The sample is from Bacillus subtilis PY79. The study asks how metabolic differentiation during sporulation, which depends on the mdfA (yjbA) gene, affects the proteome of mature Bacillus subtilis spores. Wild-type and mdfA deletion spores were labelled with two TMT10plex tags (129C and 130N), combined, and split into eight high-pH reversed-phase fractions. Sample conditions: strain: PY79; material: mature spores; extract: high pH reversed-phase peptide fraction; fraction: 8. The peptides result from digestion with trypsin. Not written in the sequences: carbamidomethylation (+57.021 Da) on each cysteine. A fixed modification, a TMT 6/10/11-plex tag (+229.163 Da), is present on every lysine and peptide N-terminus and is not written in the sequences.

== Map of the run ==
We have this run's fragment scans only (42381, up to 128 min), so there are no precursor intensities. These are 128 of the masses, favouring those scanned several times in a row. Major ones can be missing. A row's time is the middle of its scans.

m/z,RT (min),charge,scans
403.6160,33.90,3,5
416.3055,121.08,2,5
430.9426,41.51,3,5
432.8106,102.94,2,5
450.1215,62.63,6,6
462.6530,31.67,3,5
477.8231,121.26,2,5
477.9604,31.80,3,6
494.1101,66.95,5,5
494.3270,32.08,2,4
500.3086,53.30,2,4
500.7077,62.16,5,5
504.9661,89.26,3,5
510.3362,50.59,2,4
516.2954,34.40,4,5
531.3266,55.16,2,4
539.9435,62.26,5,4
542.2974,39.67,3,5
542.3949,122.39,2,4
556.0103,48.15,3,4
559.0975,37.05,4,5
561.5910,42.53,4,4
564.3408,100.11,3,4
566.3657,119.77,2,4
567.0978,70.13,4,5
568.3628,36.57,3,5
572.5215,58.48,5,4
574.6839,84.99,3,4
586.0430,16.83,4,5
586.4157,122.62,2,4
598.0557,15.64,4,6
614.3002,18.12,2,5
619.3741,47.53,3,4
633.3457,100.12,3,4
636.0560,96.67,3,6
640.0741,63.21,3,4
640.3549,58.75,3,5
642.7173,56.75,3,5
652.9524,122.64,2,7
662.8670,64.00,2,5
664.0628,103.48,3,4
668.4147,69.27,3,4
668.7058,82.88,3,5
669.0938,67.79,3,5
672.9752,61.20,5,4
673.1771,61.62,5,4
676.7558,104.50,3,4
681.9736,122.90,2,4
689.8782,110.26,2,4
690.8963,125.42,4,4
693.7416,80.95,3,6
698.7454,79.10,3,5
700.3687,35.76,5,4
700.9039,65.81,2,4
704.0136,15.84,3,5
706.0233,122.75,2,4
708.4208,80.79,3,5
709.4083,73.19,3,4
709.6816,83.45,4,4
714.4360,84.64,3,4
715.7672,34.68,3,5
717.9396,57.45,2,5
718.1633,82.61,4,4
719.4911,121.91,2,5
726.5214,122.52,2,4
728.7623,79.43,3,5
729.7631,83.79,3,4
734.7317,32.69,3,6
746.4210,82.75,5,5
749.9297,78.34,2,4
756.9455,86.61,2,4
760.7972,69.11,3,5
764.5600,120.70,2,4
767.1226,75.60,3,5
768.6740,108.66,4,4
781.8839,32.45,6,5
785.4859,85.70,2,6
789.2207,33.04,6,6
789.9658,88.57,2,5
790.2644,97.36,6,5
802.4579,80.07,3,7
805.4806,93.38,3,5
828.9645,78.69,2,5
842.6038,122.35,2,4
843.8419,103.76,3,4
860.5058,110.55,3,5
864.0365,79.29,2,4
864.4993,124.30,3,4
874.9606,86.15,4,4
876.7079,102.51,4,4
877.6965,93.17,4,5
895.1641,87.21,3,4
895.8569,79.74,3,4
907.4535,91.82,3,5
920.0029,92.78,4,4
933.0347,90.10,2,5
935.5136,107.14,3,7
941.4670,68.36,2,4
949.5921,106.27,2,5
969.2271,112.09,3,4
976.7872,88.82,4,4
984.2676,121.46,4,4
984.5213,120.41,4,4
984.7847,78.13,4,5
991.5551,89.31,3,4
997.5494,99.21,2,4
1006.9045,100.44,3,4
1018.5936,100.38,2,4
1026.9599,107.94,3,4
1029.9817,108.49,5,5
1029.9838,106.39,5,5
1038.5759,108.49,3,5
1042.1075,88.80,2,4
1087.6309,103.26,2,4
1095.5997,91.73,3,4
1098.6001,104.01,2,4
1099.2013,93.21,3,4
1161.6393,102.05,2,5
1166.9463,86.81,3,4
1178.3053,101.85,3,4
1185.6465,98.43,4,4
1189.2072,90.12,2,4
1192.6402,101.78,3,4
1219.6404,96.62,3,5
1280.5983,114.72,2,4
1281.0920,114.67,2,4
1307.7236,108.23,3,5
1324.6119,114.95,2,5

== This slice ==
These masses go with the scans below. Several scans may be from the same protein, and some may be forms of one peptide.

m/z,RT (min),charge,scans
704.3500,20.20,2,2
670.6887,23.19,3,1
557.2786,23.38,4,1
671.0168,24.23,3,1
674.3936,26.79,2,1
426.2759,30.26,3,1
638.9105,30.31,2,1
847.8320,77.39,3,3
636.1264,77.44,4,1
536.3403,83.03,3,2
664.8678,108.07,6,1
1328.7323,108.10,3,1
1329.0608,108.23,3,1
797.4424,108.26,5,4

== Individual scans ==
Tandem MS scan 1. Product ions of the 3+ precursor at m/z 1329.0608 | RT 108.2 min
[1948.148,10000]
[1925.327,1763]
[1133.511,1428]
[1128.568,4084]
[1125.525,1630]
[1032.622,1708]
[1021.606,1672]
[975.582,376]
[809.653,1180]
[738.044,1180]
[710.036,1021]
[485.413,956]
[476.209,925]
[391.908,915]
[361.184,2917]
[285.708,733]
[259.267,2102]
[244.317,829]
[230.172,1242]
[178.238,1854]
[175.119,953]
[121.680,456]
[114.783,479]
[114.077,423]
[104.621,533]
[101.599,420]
Candidates, best first: {"IFFIRDPLKFPDLVHAFQPDPVTNIQDGER with an M+2 precursor": "tentative"}
From: Catalase X (katX, P94377), if the peptide is right
Interpreted peaks:
* 175.119 = y1
* 230.172 = tag ion
* 361.184 = y3
* 476.209 = y4
* 1021.606 = b6
* 1128.568 = y10
* 1948.148 = b12

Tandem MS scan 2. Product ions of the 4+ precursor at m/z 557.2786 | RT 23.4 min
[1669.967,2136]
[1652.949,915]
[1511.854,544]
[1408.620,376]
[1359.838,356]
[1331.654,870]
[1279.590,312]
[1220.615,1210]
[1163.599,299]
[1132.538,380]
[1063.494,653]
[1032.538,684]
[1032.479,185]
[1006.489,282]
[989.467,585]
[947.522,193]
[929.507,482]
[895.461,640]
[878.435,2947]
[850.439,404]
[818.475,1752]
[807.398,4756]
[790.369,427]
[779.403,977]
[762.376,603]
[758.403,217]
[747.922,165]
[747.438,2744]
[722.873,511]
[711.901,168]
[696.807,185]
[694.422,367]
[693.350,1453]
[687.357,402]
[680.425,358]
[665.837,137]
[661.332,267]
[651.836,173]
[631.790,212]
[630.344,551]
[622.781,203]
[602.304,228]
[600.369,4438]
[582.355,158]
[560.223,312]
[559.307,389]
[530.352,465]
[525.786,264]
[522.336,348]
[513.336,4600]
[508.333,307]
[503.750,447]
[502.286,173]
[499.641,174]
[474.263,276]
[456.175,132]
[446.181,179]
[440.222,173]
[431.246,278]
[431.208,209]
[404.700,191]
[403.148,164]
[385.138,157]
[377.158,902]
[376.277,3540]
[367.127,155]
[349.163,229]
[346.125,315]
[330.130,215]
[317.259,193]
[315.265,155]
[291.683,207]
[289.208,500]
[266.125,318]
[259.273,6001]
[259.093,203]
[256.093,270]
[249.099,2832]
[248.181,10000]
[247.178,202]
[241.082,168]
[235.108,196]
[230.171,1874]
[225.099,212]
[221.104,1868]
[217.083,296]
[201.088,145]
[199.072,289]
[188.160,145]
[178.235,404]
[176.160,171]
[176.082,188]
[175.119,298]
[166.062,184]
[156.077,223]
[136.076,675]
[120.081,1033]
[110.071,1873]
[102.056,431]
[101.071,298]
Candidates, best first: {"Q(-nh3)HQSNAQGSEEAFSHK": "speculative", "QHQ(-nh3)SNAQGSEEAFSHK": "speculative", "QHQSN(-nh3)AQGSEEAFSHK": "speculative"}
Localization is not certain.
From: Catalase X (katX, P94377), if the peptide is right
Interpreted peaks under the best match:
* 101.071 = Imm-Q
* 102.056 = Imm-E
* 110.071 = Imm-H
* 120.081 = Imm-F
* 199.072 = int. SE-H2O
* 201.088 = int. EA
* 217.083 = int. SE
* 225.099 = int. SH
* 230.171 = tag ion
* 235.108 = int. FS
* 241.082 = int. EE-H2O
* 259.093 = int. EE
* 266.125 = int. HQ
* 291.683 = y3-H2O^2+
* 330.130 = int. EEA
* 346.125 = int. SEE
* 376.277 = y1
* 403.148 = int. GSEE
* 431.208 = b6-NH3^2+
* 474.263 = y6^2+
* 503.750 = b7^2+
* 513.336 = y2
* 582.355 = y3-H2O
* 600.369 = y3
* 631.790 = b10-NH3^2+
* 665.837 = y10-H2O^2+
* 693.350 = b4
* 747.438 = y4
* 779.403 = a5
* 790.369 = b5-NH3
* 807.398 = b5
* 818.475 = y5
* 850.439 = a6
* 878.435 = b6
* 929.507 = y6-H2O
* 947.522 = y6
* 989.467 = b7-NH3
* 1006.489 = b7
* 1132.538 = b9-H2O
* 1163.599 = y8
* 1220.615 = y9
* 1279.590 = b10
* 1331.654 = y10-NH3

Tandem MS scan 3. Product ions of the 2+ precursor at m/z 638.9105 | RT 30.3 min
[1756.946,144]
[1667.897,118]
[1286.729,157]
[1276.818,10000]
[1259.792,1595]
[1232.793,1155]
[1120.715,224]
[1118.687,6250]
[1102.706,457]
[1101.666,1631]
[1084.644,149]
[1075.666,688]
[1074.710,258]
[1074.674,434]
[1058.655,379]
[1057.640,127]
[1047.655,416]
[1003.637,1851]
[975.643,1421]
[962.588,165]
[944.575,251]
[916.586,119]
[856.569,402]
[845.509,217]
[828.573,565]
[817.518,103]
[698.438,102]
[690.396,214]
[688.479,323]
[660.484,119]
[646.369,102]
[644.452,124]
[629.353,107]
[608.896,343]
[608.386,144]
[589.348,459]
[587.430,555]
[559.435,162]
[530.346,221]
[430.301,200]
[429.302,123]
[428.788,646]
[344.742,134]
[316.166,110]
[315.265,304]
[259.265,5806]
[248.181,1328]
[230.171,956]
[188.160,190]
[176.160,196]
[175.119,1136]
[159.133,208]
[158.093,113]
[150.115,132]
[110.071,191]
Candidates, best first: {"KTPAFVR": "good"}
From: Catalase X (katX, P94377)
Interpreted peaks:
* 158.093 = y1-NH3
* 175.119 = y1
* 230.171 = tag ion
* 428.788 = b4^2+
* 559.435 = a1
* 587.430 = b1
* 589.348 = y5
* 660.484 = a2
* 688.479 = b2
* 690.396 = y6
* 828.573 = a4
* 856.569 = b4
* 975.643 = a5
* 1003.637 = b5
* 1074.710 = a6
* 1102.706 = b6
* 1276.818 = p

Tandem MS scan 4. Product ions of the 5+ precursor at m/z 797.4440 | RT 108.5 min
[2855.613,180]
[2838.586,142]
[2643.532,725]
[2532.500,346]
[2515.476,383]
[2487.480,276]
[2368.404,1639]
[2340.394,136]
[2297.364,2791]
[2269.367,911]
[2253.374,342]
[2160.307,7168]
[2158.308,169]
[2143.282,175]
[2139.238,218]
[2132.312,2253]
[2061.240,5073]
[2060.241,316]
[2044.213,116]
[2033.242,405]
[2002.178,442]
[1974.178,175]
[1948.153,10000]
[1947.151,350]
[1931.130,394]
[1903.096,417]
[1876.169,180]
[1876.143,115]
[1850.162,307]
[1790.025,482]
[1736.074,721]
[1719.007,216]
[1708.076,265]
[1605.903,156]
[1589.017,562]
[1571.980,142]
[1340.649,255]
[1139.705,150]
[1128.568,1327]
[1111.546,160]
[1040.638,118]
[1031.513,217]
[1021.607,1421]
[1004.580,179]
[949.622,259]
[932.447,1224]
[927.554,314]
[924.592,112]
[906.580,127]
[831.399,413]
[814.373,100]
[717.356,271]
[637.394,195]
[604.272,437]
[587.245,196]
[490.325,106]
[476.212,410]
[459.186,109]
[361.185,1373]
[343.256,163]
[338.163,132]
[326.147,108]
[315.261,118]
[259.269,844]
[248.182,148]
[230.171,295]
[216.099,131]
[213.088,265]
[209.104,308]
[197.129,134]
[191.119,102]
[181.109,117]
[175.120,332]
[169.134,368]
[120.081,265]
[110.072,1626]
Candidates, best first: {"IFFIRDPLKFPDLVHAFQPDPVTNIQDGER": "good"}
From: Catalase X (katX, P94377)
Interpreted peaks:
* 110.072 = Imm-H
* 120.081 = Imm-F
* 169.134 = int. PV-CO
* 175.120 = y1
* 181.109 = int. HA-CO
* 197.129 = int. PV
* 209.104 = int. HA
* 213.088 = int. DP
* 216.099 = int. TN
* 230.171 = tag ion
* 315.261 = a1
* 343.256 = b1
* 361.185 = y3
* 459.186 = y4-NH3
* 476.212 = y4
* 490.325 = b2
* 587.245 = y5-NH3
* 604.272 = y5
* 637.394 = b3
* 717.356 = y6
* 814.373 = y7-NH3
* 831.399 = y7
* 906.580 = b5
* 927.554 = int. PLKFPD
* 932.447 = y8
* 1004.580 = b6-NH3
* 1021.607 = b6
* 1031.513 = y9
* 1111.546 = y10-NH3
* 1128.568 = y10
* 1340.649 = y12
* 1571.980 = b9-NH3
* 1589.017 = b9
* 1708.076 = a10
* 1736.074 = b10
* 1931.130 = b12-NH3
* 1948.153 = b12
* 2033.242 = a13
* 2044.213 = b13-NH3
* 2061.240 = b13
* 2132.312 = a14
* 2143.282 = b14-NH3
* 2160.307 = b14
* 2269.367 = a15
* 2297.364 = b15
* 2368.404 = b16
* 2487.480 = a17
* 2515.476 = b17
* 2643.532 = b18
* 2838.586 = b20-NH3
* 2855.613 = b20

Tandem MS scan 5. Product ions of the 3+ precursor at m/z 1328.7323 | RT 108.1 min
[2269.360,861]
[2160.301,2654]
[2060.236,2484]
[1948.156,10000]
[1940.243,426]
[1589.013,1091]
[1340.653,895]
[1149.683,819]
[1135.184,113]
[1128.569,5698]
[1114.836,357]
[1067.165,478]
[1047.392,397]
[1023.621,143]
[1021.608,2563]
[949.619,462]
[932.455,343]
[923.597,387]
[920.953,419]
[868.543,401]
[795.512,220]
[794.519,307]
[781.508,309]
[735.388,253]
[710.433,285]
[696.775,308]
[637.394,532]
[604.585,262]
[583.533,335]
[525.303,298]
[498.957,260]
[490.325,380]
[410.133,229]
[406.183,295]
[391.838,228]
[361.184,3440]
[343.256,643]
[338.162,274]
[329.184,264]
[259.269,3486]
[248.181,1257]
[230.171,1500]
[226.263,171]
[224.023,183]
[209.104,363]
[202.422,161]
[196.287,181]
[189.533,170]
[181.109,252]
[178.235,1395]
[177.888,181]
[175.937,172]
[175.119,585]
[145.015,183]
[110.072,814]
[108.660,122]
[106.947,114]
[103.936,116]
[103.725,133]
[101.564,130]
Candidates, best first: {"IFFIRDPLKFPDLVHAFQPDPVTNIQDGER with an M+1 precursor": "good"}
From: Catalase X (katX, P94377)
Interpreted peaks:
* 110.072 = Imm-H
* 175.119 = y1
* 181.109 = int. HA-CO
* 209.104 = int. HA
* 230.171 = tag ion
* 329.184 = int. TNI
* 343.256 = b1
* 361.184 = y3
* 490.325 = b2
* 525.303 = int. PVTNI
* 637.394 = b3
* 868.543 = b10^2+
* 932.455 = y8
* 1021.608 = b6
* 1128.569 = y10
* 1340.653 = y12
* 1589.013 = b9
* 1948.156 = b12
* 2160.301 = b14

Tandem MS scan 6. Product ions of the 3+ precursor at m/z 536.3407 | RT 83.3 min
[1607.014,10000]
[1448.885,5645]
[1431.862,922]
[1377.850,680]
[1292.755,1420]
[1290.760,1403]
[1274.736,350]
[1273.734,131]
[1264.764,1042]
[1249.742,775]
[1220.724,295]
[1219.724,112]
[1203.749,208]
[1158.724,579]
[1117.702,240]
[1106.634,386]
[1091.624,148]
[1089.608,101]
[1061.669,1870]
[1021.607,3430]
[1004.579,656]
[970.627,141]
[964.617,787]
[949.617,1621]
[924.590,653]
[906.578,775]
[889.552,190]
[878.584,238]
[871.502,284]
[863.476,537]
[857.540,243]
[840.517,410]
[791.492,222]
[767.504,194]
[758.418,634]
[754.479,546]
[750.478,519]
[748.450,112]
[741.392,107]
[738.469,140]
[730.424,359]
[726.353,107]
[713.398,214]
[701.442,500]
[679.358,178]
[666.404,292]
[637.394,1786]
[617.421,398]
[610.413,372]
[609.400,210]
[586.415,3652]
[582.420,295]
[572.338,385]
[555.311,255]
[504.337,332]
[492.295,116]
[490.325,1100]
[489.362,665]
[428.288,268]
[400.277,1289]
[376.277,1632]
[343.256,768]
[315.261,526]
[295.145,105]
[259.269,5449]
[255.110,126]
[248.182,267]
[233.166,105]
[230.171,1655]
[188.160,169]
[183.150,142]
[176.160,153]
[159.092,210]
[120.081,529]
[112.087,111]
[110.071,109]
Against scan 4, this peptide measures about 2376.18 Da lighter. Recurring here: scan 4's b1, b2, b3, b5 and b6.
Candidates, best first: {"IFFIRDPLK": "firm"}
From: Catalase X (katX, P94377)
Interpreted peaks:
* 112.087 = Imm-R-NH3
* 120.081 = Imm-F
* 230.171 = tag ion
* 315.261 = a1
* 343.256 = b1
* 376.277 = y1
* 489.362 = y2
* 490.325 = b2
* 586.415 = y3
* 609.400 = a3
* 637.394 = b3
* 701.442 = y4
* 750.478 = b4
* 840.517 = y5-NH3
* 857.540 = y5
* 878.584 = a5
* 889.552 = b5-NH3
* 906.578 = b5
* 970.627 = y6
* 1004.579 = b6-NH3
* 1021.607 = b6
* 1117.702 = y7
* 1264.764 = y8
* 1607.014 = p

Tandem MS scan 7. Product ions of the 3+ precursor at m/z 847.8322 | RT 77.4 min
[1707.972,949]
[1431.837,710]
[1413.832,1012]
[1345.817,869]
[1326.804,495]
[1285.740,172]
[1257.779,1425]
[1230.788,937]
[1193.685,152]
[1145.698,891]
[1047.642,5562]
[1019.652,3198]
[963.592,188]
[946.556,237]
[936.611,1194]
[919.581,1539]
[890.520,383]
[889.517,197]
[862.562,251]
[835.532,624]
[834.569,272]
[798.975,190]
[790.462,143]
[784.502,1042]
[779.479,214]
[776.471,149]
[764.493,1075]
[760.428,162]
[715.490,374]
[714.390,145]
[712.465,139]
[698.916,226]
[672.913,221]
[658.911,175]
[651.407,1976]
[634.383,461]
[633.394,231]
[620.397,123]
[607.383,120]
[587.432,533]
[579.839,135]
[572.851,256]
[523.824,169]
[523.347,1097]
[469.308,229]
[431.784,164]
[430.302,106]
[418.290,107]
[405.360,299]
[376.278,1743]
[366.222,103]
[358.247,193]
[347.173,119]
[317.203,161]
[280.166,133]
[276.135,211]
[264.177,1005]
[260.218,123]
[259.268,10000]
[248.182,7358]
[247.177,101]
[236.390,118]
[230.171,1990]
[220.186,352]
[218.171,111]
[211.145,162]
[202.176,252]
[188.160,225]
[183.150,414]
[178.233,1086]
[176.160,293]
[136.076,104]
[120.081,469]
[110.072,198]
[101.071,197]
Candidates, best first: {"KQFGQPISSFQAIQFK": "firm"}
From: Probable acyl-CoA dehydrogenase YngJ (yngJ, O34421)
Interpreted peaks:
* 101.071 = Imm-Q
* 120.081 = Imm-F
* 230.171 = tag ion
* 347.173 = int. FQA
* 358.247 = b2^2+
* 376.278 = y1
* 431.784 = b3^2+
* 523.347 = y2
* 572.851 = b6^2+
* 587.432 = b1
* 633.394 = y3-H2O
* 634.383 = y3-NH3
* 651.407 = y3
* 672.913 = b8^2+
* 715.490 = b2
* 764.493 = y4
* 834.569 = a3
* 835.532 = y5
* 862.562 = b3
* 889.517 = b12^2+
* 919.581 = b4
* 946.556 = y6-NH3
* 963.592 = y6
* 1019.652 = a5
* 1047.642 = b5
* 1257.779 = b7
* 1326.804 = b8-H2O
* 1413.832 = b9-H2O
* 1431.837 = b9

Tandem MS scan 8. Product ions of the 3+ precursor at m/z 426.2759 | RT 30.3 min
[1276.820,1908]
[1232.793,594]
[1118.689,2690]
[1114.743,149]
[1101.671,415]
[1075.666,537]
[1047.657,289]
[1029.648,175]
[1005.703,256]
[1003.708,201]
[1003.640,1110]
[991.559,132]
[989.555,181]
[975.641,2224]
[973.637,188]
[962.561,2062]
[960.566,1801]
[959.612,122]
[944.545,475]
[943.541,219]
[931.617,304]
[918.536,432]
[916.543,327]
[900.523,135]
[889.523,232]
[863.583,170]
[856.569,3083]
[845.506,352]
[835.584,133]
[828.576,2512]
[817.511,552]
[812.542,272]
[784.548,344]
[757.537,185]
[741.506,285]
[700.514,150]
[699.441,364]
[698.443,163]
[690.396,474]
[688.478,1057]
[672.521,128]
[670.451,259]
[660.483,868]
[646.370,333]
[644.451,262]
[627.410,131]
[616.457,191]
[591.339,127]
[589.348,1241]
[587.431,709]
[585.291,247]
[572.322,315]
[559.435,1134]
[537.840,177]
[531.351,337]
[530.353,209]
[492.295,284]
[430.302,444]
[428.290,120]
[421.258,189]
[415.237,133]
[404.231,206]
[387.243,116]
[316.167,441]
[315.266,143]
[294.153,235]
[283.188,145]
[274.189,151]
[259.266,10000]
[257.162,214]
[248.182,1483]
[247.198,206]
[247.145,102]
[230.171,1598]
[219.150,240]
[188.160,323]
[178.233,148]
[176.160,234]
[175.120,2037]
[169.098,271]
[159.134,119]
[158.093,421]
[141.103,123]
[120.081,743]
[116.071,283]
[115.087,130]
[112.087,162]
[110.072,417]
The same neutral mass as scan 3, in a different charge state and at about the same time. Shared peaks include scan 3's b1, b2, b4, b5, y1, y5 and y6.
Candidates, best first: {"KTPAFVR": "firm"}
From: Catalase X (katX, P94377)
Interpreted peaks:
* 112.087 = Imm-R-NH3
* 120.081 = Imm-F
* 158.093 = y1-NH3
* 175.120 = y1
* 230.171 = tag ion
* 257.162 = y2-NH3
* 274.189 = y2
* 316.167 = int. PAF
* 404.231 = y3-NH3
* 415.237 = int. PAFV
* 421.258 = y3
* 492.295 = y4
* 559.435 = a1
* 572.322 = y5-NH3
* 587.431 = b1
* 589.348 = y5
* 660.483 = a2
* 688.478 = b2
* 690.396 = y6
* 757.537 = a3
* 828.576 = a4
* 856.569 = b4
* 975.641 = a5
* 1003.640 = b5
* 1276.820 = p

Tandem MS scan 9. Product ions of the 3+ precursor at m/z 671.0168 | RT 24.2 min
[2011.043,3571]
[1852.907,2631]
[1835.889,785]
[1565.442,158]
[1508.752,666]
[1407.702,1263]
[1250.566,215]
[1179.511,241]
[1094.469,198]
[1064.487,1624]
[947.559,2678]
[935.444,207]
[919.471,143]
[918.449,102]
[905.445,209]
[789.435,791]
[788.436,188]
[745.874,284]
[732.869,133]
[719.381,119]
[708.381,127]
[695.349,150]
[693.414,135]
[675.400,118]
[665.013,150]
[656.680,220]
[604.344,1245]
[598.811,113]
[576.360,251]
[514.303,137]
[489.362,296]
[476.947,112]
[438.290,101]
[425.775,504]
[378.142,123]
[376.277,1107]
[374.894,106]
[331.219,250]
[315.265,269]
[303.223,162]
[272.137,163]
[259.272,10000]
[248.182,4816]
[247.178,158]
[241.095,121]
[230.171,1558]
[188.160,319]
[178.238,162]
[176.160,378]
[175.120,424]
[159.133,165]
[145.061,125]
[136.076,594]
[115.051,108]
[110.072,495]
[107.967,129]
Candidates, best first: {"TSGKN(deam)ESEDTLTNR": "firm"}
From: Catalase X (katX, P94377)
Interpreted peaks:
* 175.120 = y1
* 230.171 = tag ion
* 272.137 = y2-NH3
* 303.223 = a1
* 331.219 = b1
* 604.344 = y5
* 665.013 = p-H2O^3+
* 695.349 = b9-H2O^2+
* 745.874 = b10-H2O^2+
* 935.444 = y8
* 947.559 = b5
* 1064.487 = y9
* 1179.511 = y10
* 1407.702 = b9
* 1508.752 = b10
* 2011.043 = p

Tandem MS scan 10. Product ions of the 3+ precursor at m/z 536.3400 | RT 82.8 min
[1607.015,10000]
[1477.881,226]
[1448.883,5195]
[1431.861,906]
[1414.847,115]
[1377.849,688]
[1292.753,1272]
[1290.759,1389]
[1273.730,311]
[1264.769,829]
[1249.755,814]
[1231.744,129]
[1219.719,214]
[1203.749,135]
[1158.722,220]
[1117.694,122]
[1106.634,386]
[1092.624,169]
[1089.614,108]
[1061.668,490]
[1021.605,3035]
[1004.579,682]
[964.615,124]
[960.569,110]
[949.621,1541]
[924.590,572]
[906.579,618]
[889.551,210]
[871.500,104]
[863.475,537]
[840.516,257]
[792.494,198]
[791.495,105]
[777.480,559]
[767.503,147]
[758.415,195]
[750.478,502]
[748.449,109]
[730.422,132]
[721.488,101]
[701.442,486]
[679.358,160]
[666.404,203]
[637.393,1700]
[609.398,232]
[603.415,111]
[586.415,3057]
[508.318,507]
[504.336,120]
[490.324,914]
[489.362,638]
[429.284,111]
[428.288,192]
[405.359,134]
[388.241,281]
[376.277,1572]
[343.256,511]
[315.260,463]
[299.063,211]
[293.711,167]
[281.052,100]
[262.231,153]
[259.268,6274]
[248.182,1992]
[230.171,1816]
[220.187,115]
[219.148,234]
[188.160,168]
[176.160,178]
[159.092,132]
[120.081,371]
The same precursor as scan 6. Shared peaks include scan 6's b5, b6, y1, y2, y3, y4, y7 and y8.
Candidates, best first: {"IFFIRDPLK": "firm"}
From: Catalase X (katX, P94377)
Interpreted peaks:
* 120.081 = Imm-F
* 230.171 = tag ion
* 293.711 = y3^2+
* 315.260 = a1
* 343.256 = b1
* 376.277 = y1
* 489.362 = y2
* 490.324 = b2
* 586.415 = y3
* 609.398 = a3
* 637.393 = b3
* 701.442 = y4
* 750.478 = b4
* 840.516 = y5-NH3
* 889.551 = b5-NH3
* 906.579 = b5
* 1004.579 = b6-NH3
* 1021.605 = b6
* 1117.694 = y7
* 1203.749 = a8
* 1231.744 = b8
* 1264.769 = y8
* 1607.015 = p

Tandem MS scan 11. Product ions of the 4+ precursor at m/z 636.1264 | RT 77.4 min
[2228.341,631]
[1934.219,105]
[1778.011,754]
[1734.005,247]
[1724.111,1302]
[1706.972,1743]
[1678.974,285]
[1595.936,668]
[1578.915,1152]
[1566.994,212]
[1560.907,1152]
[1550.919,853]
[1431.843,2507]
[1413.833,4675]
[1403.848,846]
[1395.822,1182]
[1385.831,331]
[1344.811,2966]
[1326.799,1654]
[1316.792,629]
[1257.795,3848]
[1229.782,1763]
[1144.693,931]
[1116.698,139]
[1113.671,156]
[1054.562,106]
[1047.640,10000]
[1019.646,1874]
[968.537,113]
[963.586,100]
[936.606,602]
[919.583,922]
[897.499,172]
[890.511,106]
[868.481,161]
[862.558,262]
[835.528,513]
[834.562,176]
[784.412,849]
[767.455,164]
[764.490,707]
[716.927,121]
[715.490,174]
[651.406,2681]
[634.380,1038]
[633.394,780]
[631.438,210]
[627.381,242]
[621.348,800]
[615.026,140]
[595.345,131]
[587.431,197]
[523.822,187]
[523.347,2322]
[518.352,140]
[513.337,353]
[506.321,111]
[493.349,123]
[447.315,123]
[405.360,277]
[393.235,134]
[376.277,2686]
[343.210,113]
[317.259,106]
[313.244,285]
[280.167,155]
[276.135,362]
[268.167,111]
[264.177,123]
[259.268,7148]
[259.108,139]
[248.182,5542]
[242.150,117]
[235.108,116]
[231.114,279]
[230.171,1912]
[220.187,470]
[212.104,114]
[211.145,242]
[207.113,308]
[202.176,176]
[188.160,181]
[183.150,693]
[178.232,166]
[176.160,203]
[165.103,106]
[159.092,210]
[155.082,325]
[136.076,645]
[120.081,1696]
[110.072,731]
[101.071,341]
Same neutral mass as scan 7, at another charge and at about the same time. Recurring here: that scan's b5, b9, y1, y2, y3, y4, y5 and y6.
Candidates, best first: {"KQFGQPISSFQAIQFK": "firm"}
From: Probable acyl-CoA dehydrogenase YngJ (yngJ, O34421)
Interpreted peaks:
* 101.071 = Imm-Q
* 120.081 = Imm-F
* 183.150 = int. PI-CO
* 207.113 = int. SF-CO
* 211.145 = int. PI
* 230.171 = tag ion
* 235.108 = int. SF
* 242.150 = int. IQ
* 276.135 = int. QF
* 376.277 = y1
* 506.321 = y2-NH3
* 523.347 = y2
* 587.431 = b1
* 633.394 = y3-H2O
* 634.380 = y3-NH3
* 651.406 = y3
* 715.490 = b2
* 764.490 = y4
* 834.562 = a3
* 835.528 = y5
* 862.558 = b3
* 919.583 = b4
* 963.586 = y6
* 1019.646 = a5
* 1047.640 = b5
* 1116.698 = a6
* 1144.693 = b6
* 1326.799 = b8-H2O
* 1344.811 = b8
* 1403.848 = a9
* 1413.833 = b9-H2O
* 1431.843 = b9
* 1550.919 = a10
* 1560.907 = b10-H2O
* 1578.915 = b10
* 1678.974 = a11
* 1706.972 = b11
* 1778.011 = b12

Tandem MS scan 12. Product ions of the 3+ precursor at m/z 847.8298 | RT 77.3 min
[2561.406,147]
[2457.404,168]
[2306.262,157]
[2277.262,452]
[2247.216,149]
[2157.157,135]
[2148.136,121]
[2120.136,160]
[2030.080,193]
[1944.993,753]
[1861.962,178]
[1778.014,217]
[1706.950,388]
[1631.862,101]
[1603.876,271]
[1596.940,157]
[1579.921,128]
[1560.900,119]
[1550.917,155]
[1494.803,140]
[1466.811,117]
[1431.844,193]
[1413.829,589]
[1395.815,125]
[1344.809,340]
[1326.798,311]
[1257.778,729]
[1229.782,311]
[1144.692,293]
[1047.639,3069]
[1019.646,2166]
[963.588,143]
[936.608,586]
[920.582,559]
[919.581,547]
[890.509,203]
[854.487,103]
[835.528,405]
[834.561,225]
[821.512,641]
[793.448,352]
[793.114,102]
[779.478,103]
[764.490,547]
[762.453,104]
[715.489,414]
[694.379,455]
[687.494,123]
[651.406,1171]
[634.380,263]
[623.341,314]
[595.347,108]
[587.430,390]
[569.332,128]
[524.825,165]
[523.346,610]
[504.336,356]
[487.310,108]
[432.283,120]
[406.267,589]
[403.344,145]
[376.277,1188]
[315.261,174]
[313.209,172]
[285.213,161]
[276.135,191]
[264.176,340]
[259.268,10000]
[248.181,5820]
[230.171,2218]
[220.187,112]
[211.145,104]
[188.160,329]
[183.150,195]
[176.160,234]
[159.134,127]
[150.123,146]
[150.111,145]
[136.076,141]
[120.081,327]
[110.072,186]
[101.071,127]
The same precursor as scan 7 and at about the same time. Shared peaks include scan 7's b7, b9, y1, y2, y3, y4, y5 and y6.
Candidates, best first: {"KQFGQPISSFQAIQFK": "firm"}
From: Probable acyl-CoA dehydrogenase YngJ (yngJ, O34421)
Interpreted peaks:
* 101.071 = Imm-Q
* 120.081 = Imm-F
* 230.171 = tag ion
* 376.277 = y1
* 523.346 = y2
* 587.430 = b1
* 634.380 = y3-NH3
* 651.406 = y3
* 687.494 = a2
* 715.489 = b2
* 764.490 = y4
* 834.561 = a3
* 835.528 = y5
* 919.581 = b4
* 920.582 = b4 isotope
* 963.588 = y6
* 1019.646 = a5
* 1047.639 = b5
* 1144.692 = b6
* 1229.782 = a7
* 1257.778 = b7
* 1326.798 = b8-H2O
* 1344.809 = b8
* 1413.829 = b9-H2O
* 1431.844 = b9
* 1560.900 = b10-H2O
* 1778.014 = b12

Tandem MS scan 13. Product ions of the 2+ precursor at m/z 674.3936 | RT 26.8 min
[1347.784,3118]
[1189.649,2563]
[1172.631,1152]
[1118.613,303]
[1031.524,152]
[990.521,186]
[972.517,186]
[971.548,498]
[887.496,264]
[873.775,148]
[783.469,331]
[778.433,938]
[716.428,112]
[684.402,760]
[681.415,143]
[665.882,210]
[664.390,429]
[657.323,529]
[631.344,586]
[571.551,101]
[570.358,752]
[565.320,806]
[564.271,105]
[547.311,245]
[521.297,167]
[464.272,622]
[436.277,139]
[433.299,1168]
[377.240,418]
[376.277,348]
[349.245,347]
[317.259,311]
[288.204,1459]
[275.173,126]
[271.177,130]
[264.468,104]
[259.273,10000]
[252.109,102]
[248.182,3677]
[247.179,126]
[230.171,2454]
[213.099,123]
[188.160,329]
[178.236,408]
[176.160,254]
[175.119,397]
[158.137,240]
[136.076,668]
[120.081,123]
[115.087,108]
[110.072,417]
Candidates, best first: {"FSTVNHGK": "firm"}
From: Catalase X (katX, P94377)
Interpreted peaks:
* 110.072 = Imm-H
* 120.081 = Imm-F
* 230.171 = tag ion
* 349.245 = a1
* 376.277 = y1
* 377.240 = b1
* 433.299 = y2
* 436.277 = a2
* 464.272 = b2
* 547.311 = b3-H2O
* 565.320 = b3
* 570.358 = y3
* 664.390 = b4
* 665.882 = p-NH3^2+
* 684.402 = y4
* 778.433 = b5
* 783.469 = y5
* 971.548 = y7
* 972.517 = b7
* 1347.784 = p

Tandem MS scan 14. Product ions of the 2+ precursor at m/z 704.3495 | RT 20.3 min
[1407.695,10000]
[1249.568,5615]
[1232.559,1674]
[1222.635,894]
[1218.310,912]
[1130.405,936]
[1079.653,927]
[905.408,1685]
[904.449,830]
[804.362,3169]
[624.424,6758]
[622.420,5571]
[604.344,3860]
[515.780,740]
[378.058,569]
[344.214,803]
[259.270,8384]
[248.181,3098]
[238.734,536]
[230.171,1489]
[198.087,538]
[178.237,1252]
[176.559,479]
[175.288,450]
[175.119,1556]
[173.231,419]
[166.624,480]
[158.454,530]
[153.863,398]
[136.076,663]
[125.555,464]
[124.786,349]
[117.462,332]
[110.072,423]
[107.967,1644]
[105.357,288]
Against scan 9, this peptide measures about 603.34 Da lighter. Recurring here: scan 9's y1 and y5. Moved by the same mass: scan 9's b5 to 344.214 (b1 here), b9 to 804.362 (b5 here), b10 to 905.408 (b6 here).
Candidates, best first: {"NESEDTLTNR": "fair"}
From: Catalase X (katX, P94377), if the peptide is right
Interpreted peaks:
* 175.119 = y1
* 230.171 = tag ion
* 344.214 = b1
* 604.344 = y5
* 804.362 = b5
* 905.408 = b6
* 1407.695 = p

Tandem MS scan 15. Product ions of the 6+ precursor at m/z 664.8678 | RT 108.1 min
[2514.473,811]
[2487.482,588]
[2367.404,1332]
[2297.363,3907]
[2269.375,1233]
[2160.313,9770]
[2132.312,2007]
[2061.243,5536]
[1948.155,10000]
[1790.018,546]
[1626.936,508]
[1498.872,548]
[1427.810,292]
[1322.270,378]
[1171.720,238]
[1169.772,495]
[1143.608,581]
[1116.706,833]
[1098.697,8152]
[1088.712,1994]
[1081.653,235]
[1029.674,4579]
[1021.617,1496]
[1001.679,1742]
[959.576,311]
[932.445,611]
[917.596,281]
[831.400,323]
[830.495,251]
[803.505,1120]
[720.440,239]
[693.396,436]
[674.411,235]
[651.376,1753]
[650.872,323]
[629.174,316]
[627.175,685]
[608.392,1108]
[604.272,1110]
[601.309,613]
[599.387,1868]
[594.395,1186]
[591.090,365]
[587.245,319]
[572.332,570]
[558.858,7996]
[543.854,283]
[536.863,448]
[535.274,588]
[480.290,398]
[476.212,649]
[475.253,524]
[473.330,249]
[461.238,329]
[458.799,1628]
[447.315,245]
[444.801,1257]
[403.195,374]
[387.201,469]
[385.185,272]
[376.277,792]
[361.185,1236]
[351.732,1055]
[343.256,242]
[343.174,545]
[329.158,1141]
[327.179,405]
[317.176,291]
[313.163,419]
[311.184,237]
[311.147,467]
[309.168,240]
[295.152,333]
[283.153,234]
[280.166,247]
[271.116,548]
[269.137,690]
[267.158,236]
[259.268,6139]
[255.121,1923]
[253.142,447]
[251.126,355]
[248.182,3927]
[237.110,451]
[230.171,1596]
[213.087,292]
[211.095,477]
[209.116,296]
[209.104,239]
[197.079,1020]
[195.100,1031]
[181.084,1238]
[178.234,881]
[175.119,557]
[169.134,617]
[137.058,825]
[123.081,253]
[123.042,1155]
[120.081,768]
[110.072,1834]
Candidates, best first: {"IFFIRDPLKFPDLVHAFQPDPVTNIQDGER with an M+1 precursor": "good"}
From: Catalase X (katX, P94377)
Interpreted peaks:
* 110.072 = Imm-H
* 120.081 = Imm-F
* 175.119 = y1
* 230.171 = tag ion
* 343.174 = y3-H2O
* 343.256 = b1
* 361.185 = y3
* 476.212 = y4
* 587.245 = y5-NH3
* 604.272 = y5
* 831.400 = y7
* 932.445 = y8
* 1021.617 = b6
* 1322.270 = b18^2+
* 1948.155 = b12
* 2061.243 = b13
* 2132.312 = a14
* 2160.313 = b14
* 2269.375 = a15
* 2297.363 = b15

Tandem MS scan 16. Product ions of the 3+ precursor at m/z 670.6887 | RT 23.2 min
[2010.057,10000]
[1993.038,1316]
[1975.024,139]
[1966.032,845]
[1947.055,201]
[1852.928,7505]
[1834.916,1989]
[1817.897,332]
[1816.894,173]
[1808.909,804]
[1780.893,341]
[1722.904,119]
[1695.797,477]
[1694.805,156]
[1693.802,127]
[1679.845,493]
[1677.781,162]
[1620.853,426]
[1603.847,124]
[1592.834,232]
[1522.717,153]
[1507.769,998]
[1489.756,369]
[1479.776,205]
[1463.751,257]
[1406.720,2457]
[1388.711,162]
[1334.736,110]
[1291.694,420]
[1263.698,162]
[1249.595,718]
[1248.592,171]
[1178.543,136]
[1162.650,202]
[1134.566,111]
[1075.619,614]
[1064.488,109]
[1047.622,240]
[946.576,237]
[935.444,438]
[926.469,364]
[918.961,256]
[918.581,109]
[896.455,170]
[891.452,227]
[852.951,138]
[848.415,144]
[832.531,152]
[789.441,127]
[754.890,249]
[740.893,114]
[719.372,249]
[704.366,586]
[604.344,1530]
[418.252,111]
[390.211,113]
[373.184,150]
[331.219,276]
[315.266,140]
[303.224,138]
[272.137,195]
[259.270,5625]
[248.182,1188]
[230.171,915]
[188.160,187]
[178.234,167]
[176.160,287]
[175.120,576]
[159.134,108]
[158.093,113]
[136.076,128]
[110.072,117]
Relative to scan 9, the neutral mass is about 0.98 Da lighter. Recurring here: scan 9's b1, y1, y5, y8 and y9. Moved by the same mass: scan 9's b5 to 946.576, b9 to 1406.720, b10 to 1507.769, y10 to 1178.543.
Candidates, best first: {"TSGKNESEDTLTNR": "firm"}
From: Catalase X (katX, P94377)
Interpreted peaks:
* 158.093 = y1-NH3
* 175.120 = y1
* 230.171 = tag ion
* 272.137 = y2-NH3
* 303.224 = a1
* 331.219 = b1
* 373.184 = y3-NH3
* 390.211 = y3
* 418.252 = b2
* 604.344 = y5
* 719.372 = y6
* 832.531 = b4
* 848.415 = y7
* 918.581 = a5
* 935.444 = y8
* 946.576 = b5
* 1047.622 = a6
* 1064.488 = y9
* 1075.619 = b6
* 1162.650 = b7
* 1178.543 = y10
* 1263.698 = a8
* 1291.694 = b8
* 1388.711 = b9-H2O
* 1406.720 = b9
* 1479.776 = a10
* 1489.756 = b10-H2O
* 1507.769 = b10
* 1620.853 = b11
* 1679.845 = y13
* 2010.057 = p

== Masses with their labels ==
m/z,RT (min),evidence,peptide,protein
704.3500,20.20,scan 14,NESEDTLTNR (uncertain),"katX, if the peptide is right"
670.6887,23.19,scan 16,TSGKNESEDTLTNR,katX
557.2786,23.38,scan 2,Q(-nh3)HQSNAQGSEEAFSHK (only a guess),"katX, if the peptide is right"
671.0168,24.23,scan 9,TSGKN(deam)ESEDTLTNR,katX
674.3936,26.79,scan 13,FSTVNHGK,katX
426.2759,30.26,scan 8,KTPAFVR,katX
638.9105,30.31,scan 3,KTPAFVR,katX
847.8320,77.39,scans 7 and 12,KQFGQPISSFQAIQFK,yngJ
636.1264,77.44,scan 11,KQFGQPISSFQAIQFK,yngJ
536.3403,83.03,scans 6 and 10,IFFIRDPLK,katX
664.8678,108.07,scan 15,IFFIRDPLKFPDLVHAFQPDPVTNIQDGER with an M+1 precursor,katX
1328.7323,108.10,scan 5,IFFIRDPLKFPDLVHAFQPDPVTNIQDGER with an M+1 precursor,katX
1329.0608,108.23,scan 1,IFFIRDPLKFPDLVHAFQPDPVTNIQDGER with an M+2 precursor (uncertain),"katX, if the peptide is right"
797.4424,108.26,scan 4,IFFIRDPLKFPDLVHAFQPDPVTNIQDGER,katX

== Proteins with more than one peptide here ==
- Scans 3, 4, 5, 6, 8, 9, 10, 13, 15 and 16: 5 peptides of Catalase X (katX, P94377). These scans cover residues 25-38, 119-133 and 165-194 of its 547 residues. Scans 1, 2 and 14 may belong here too.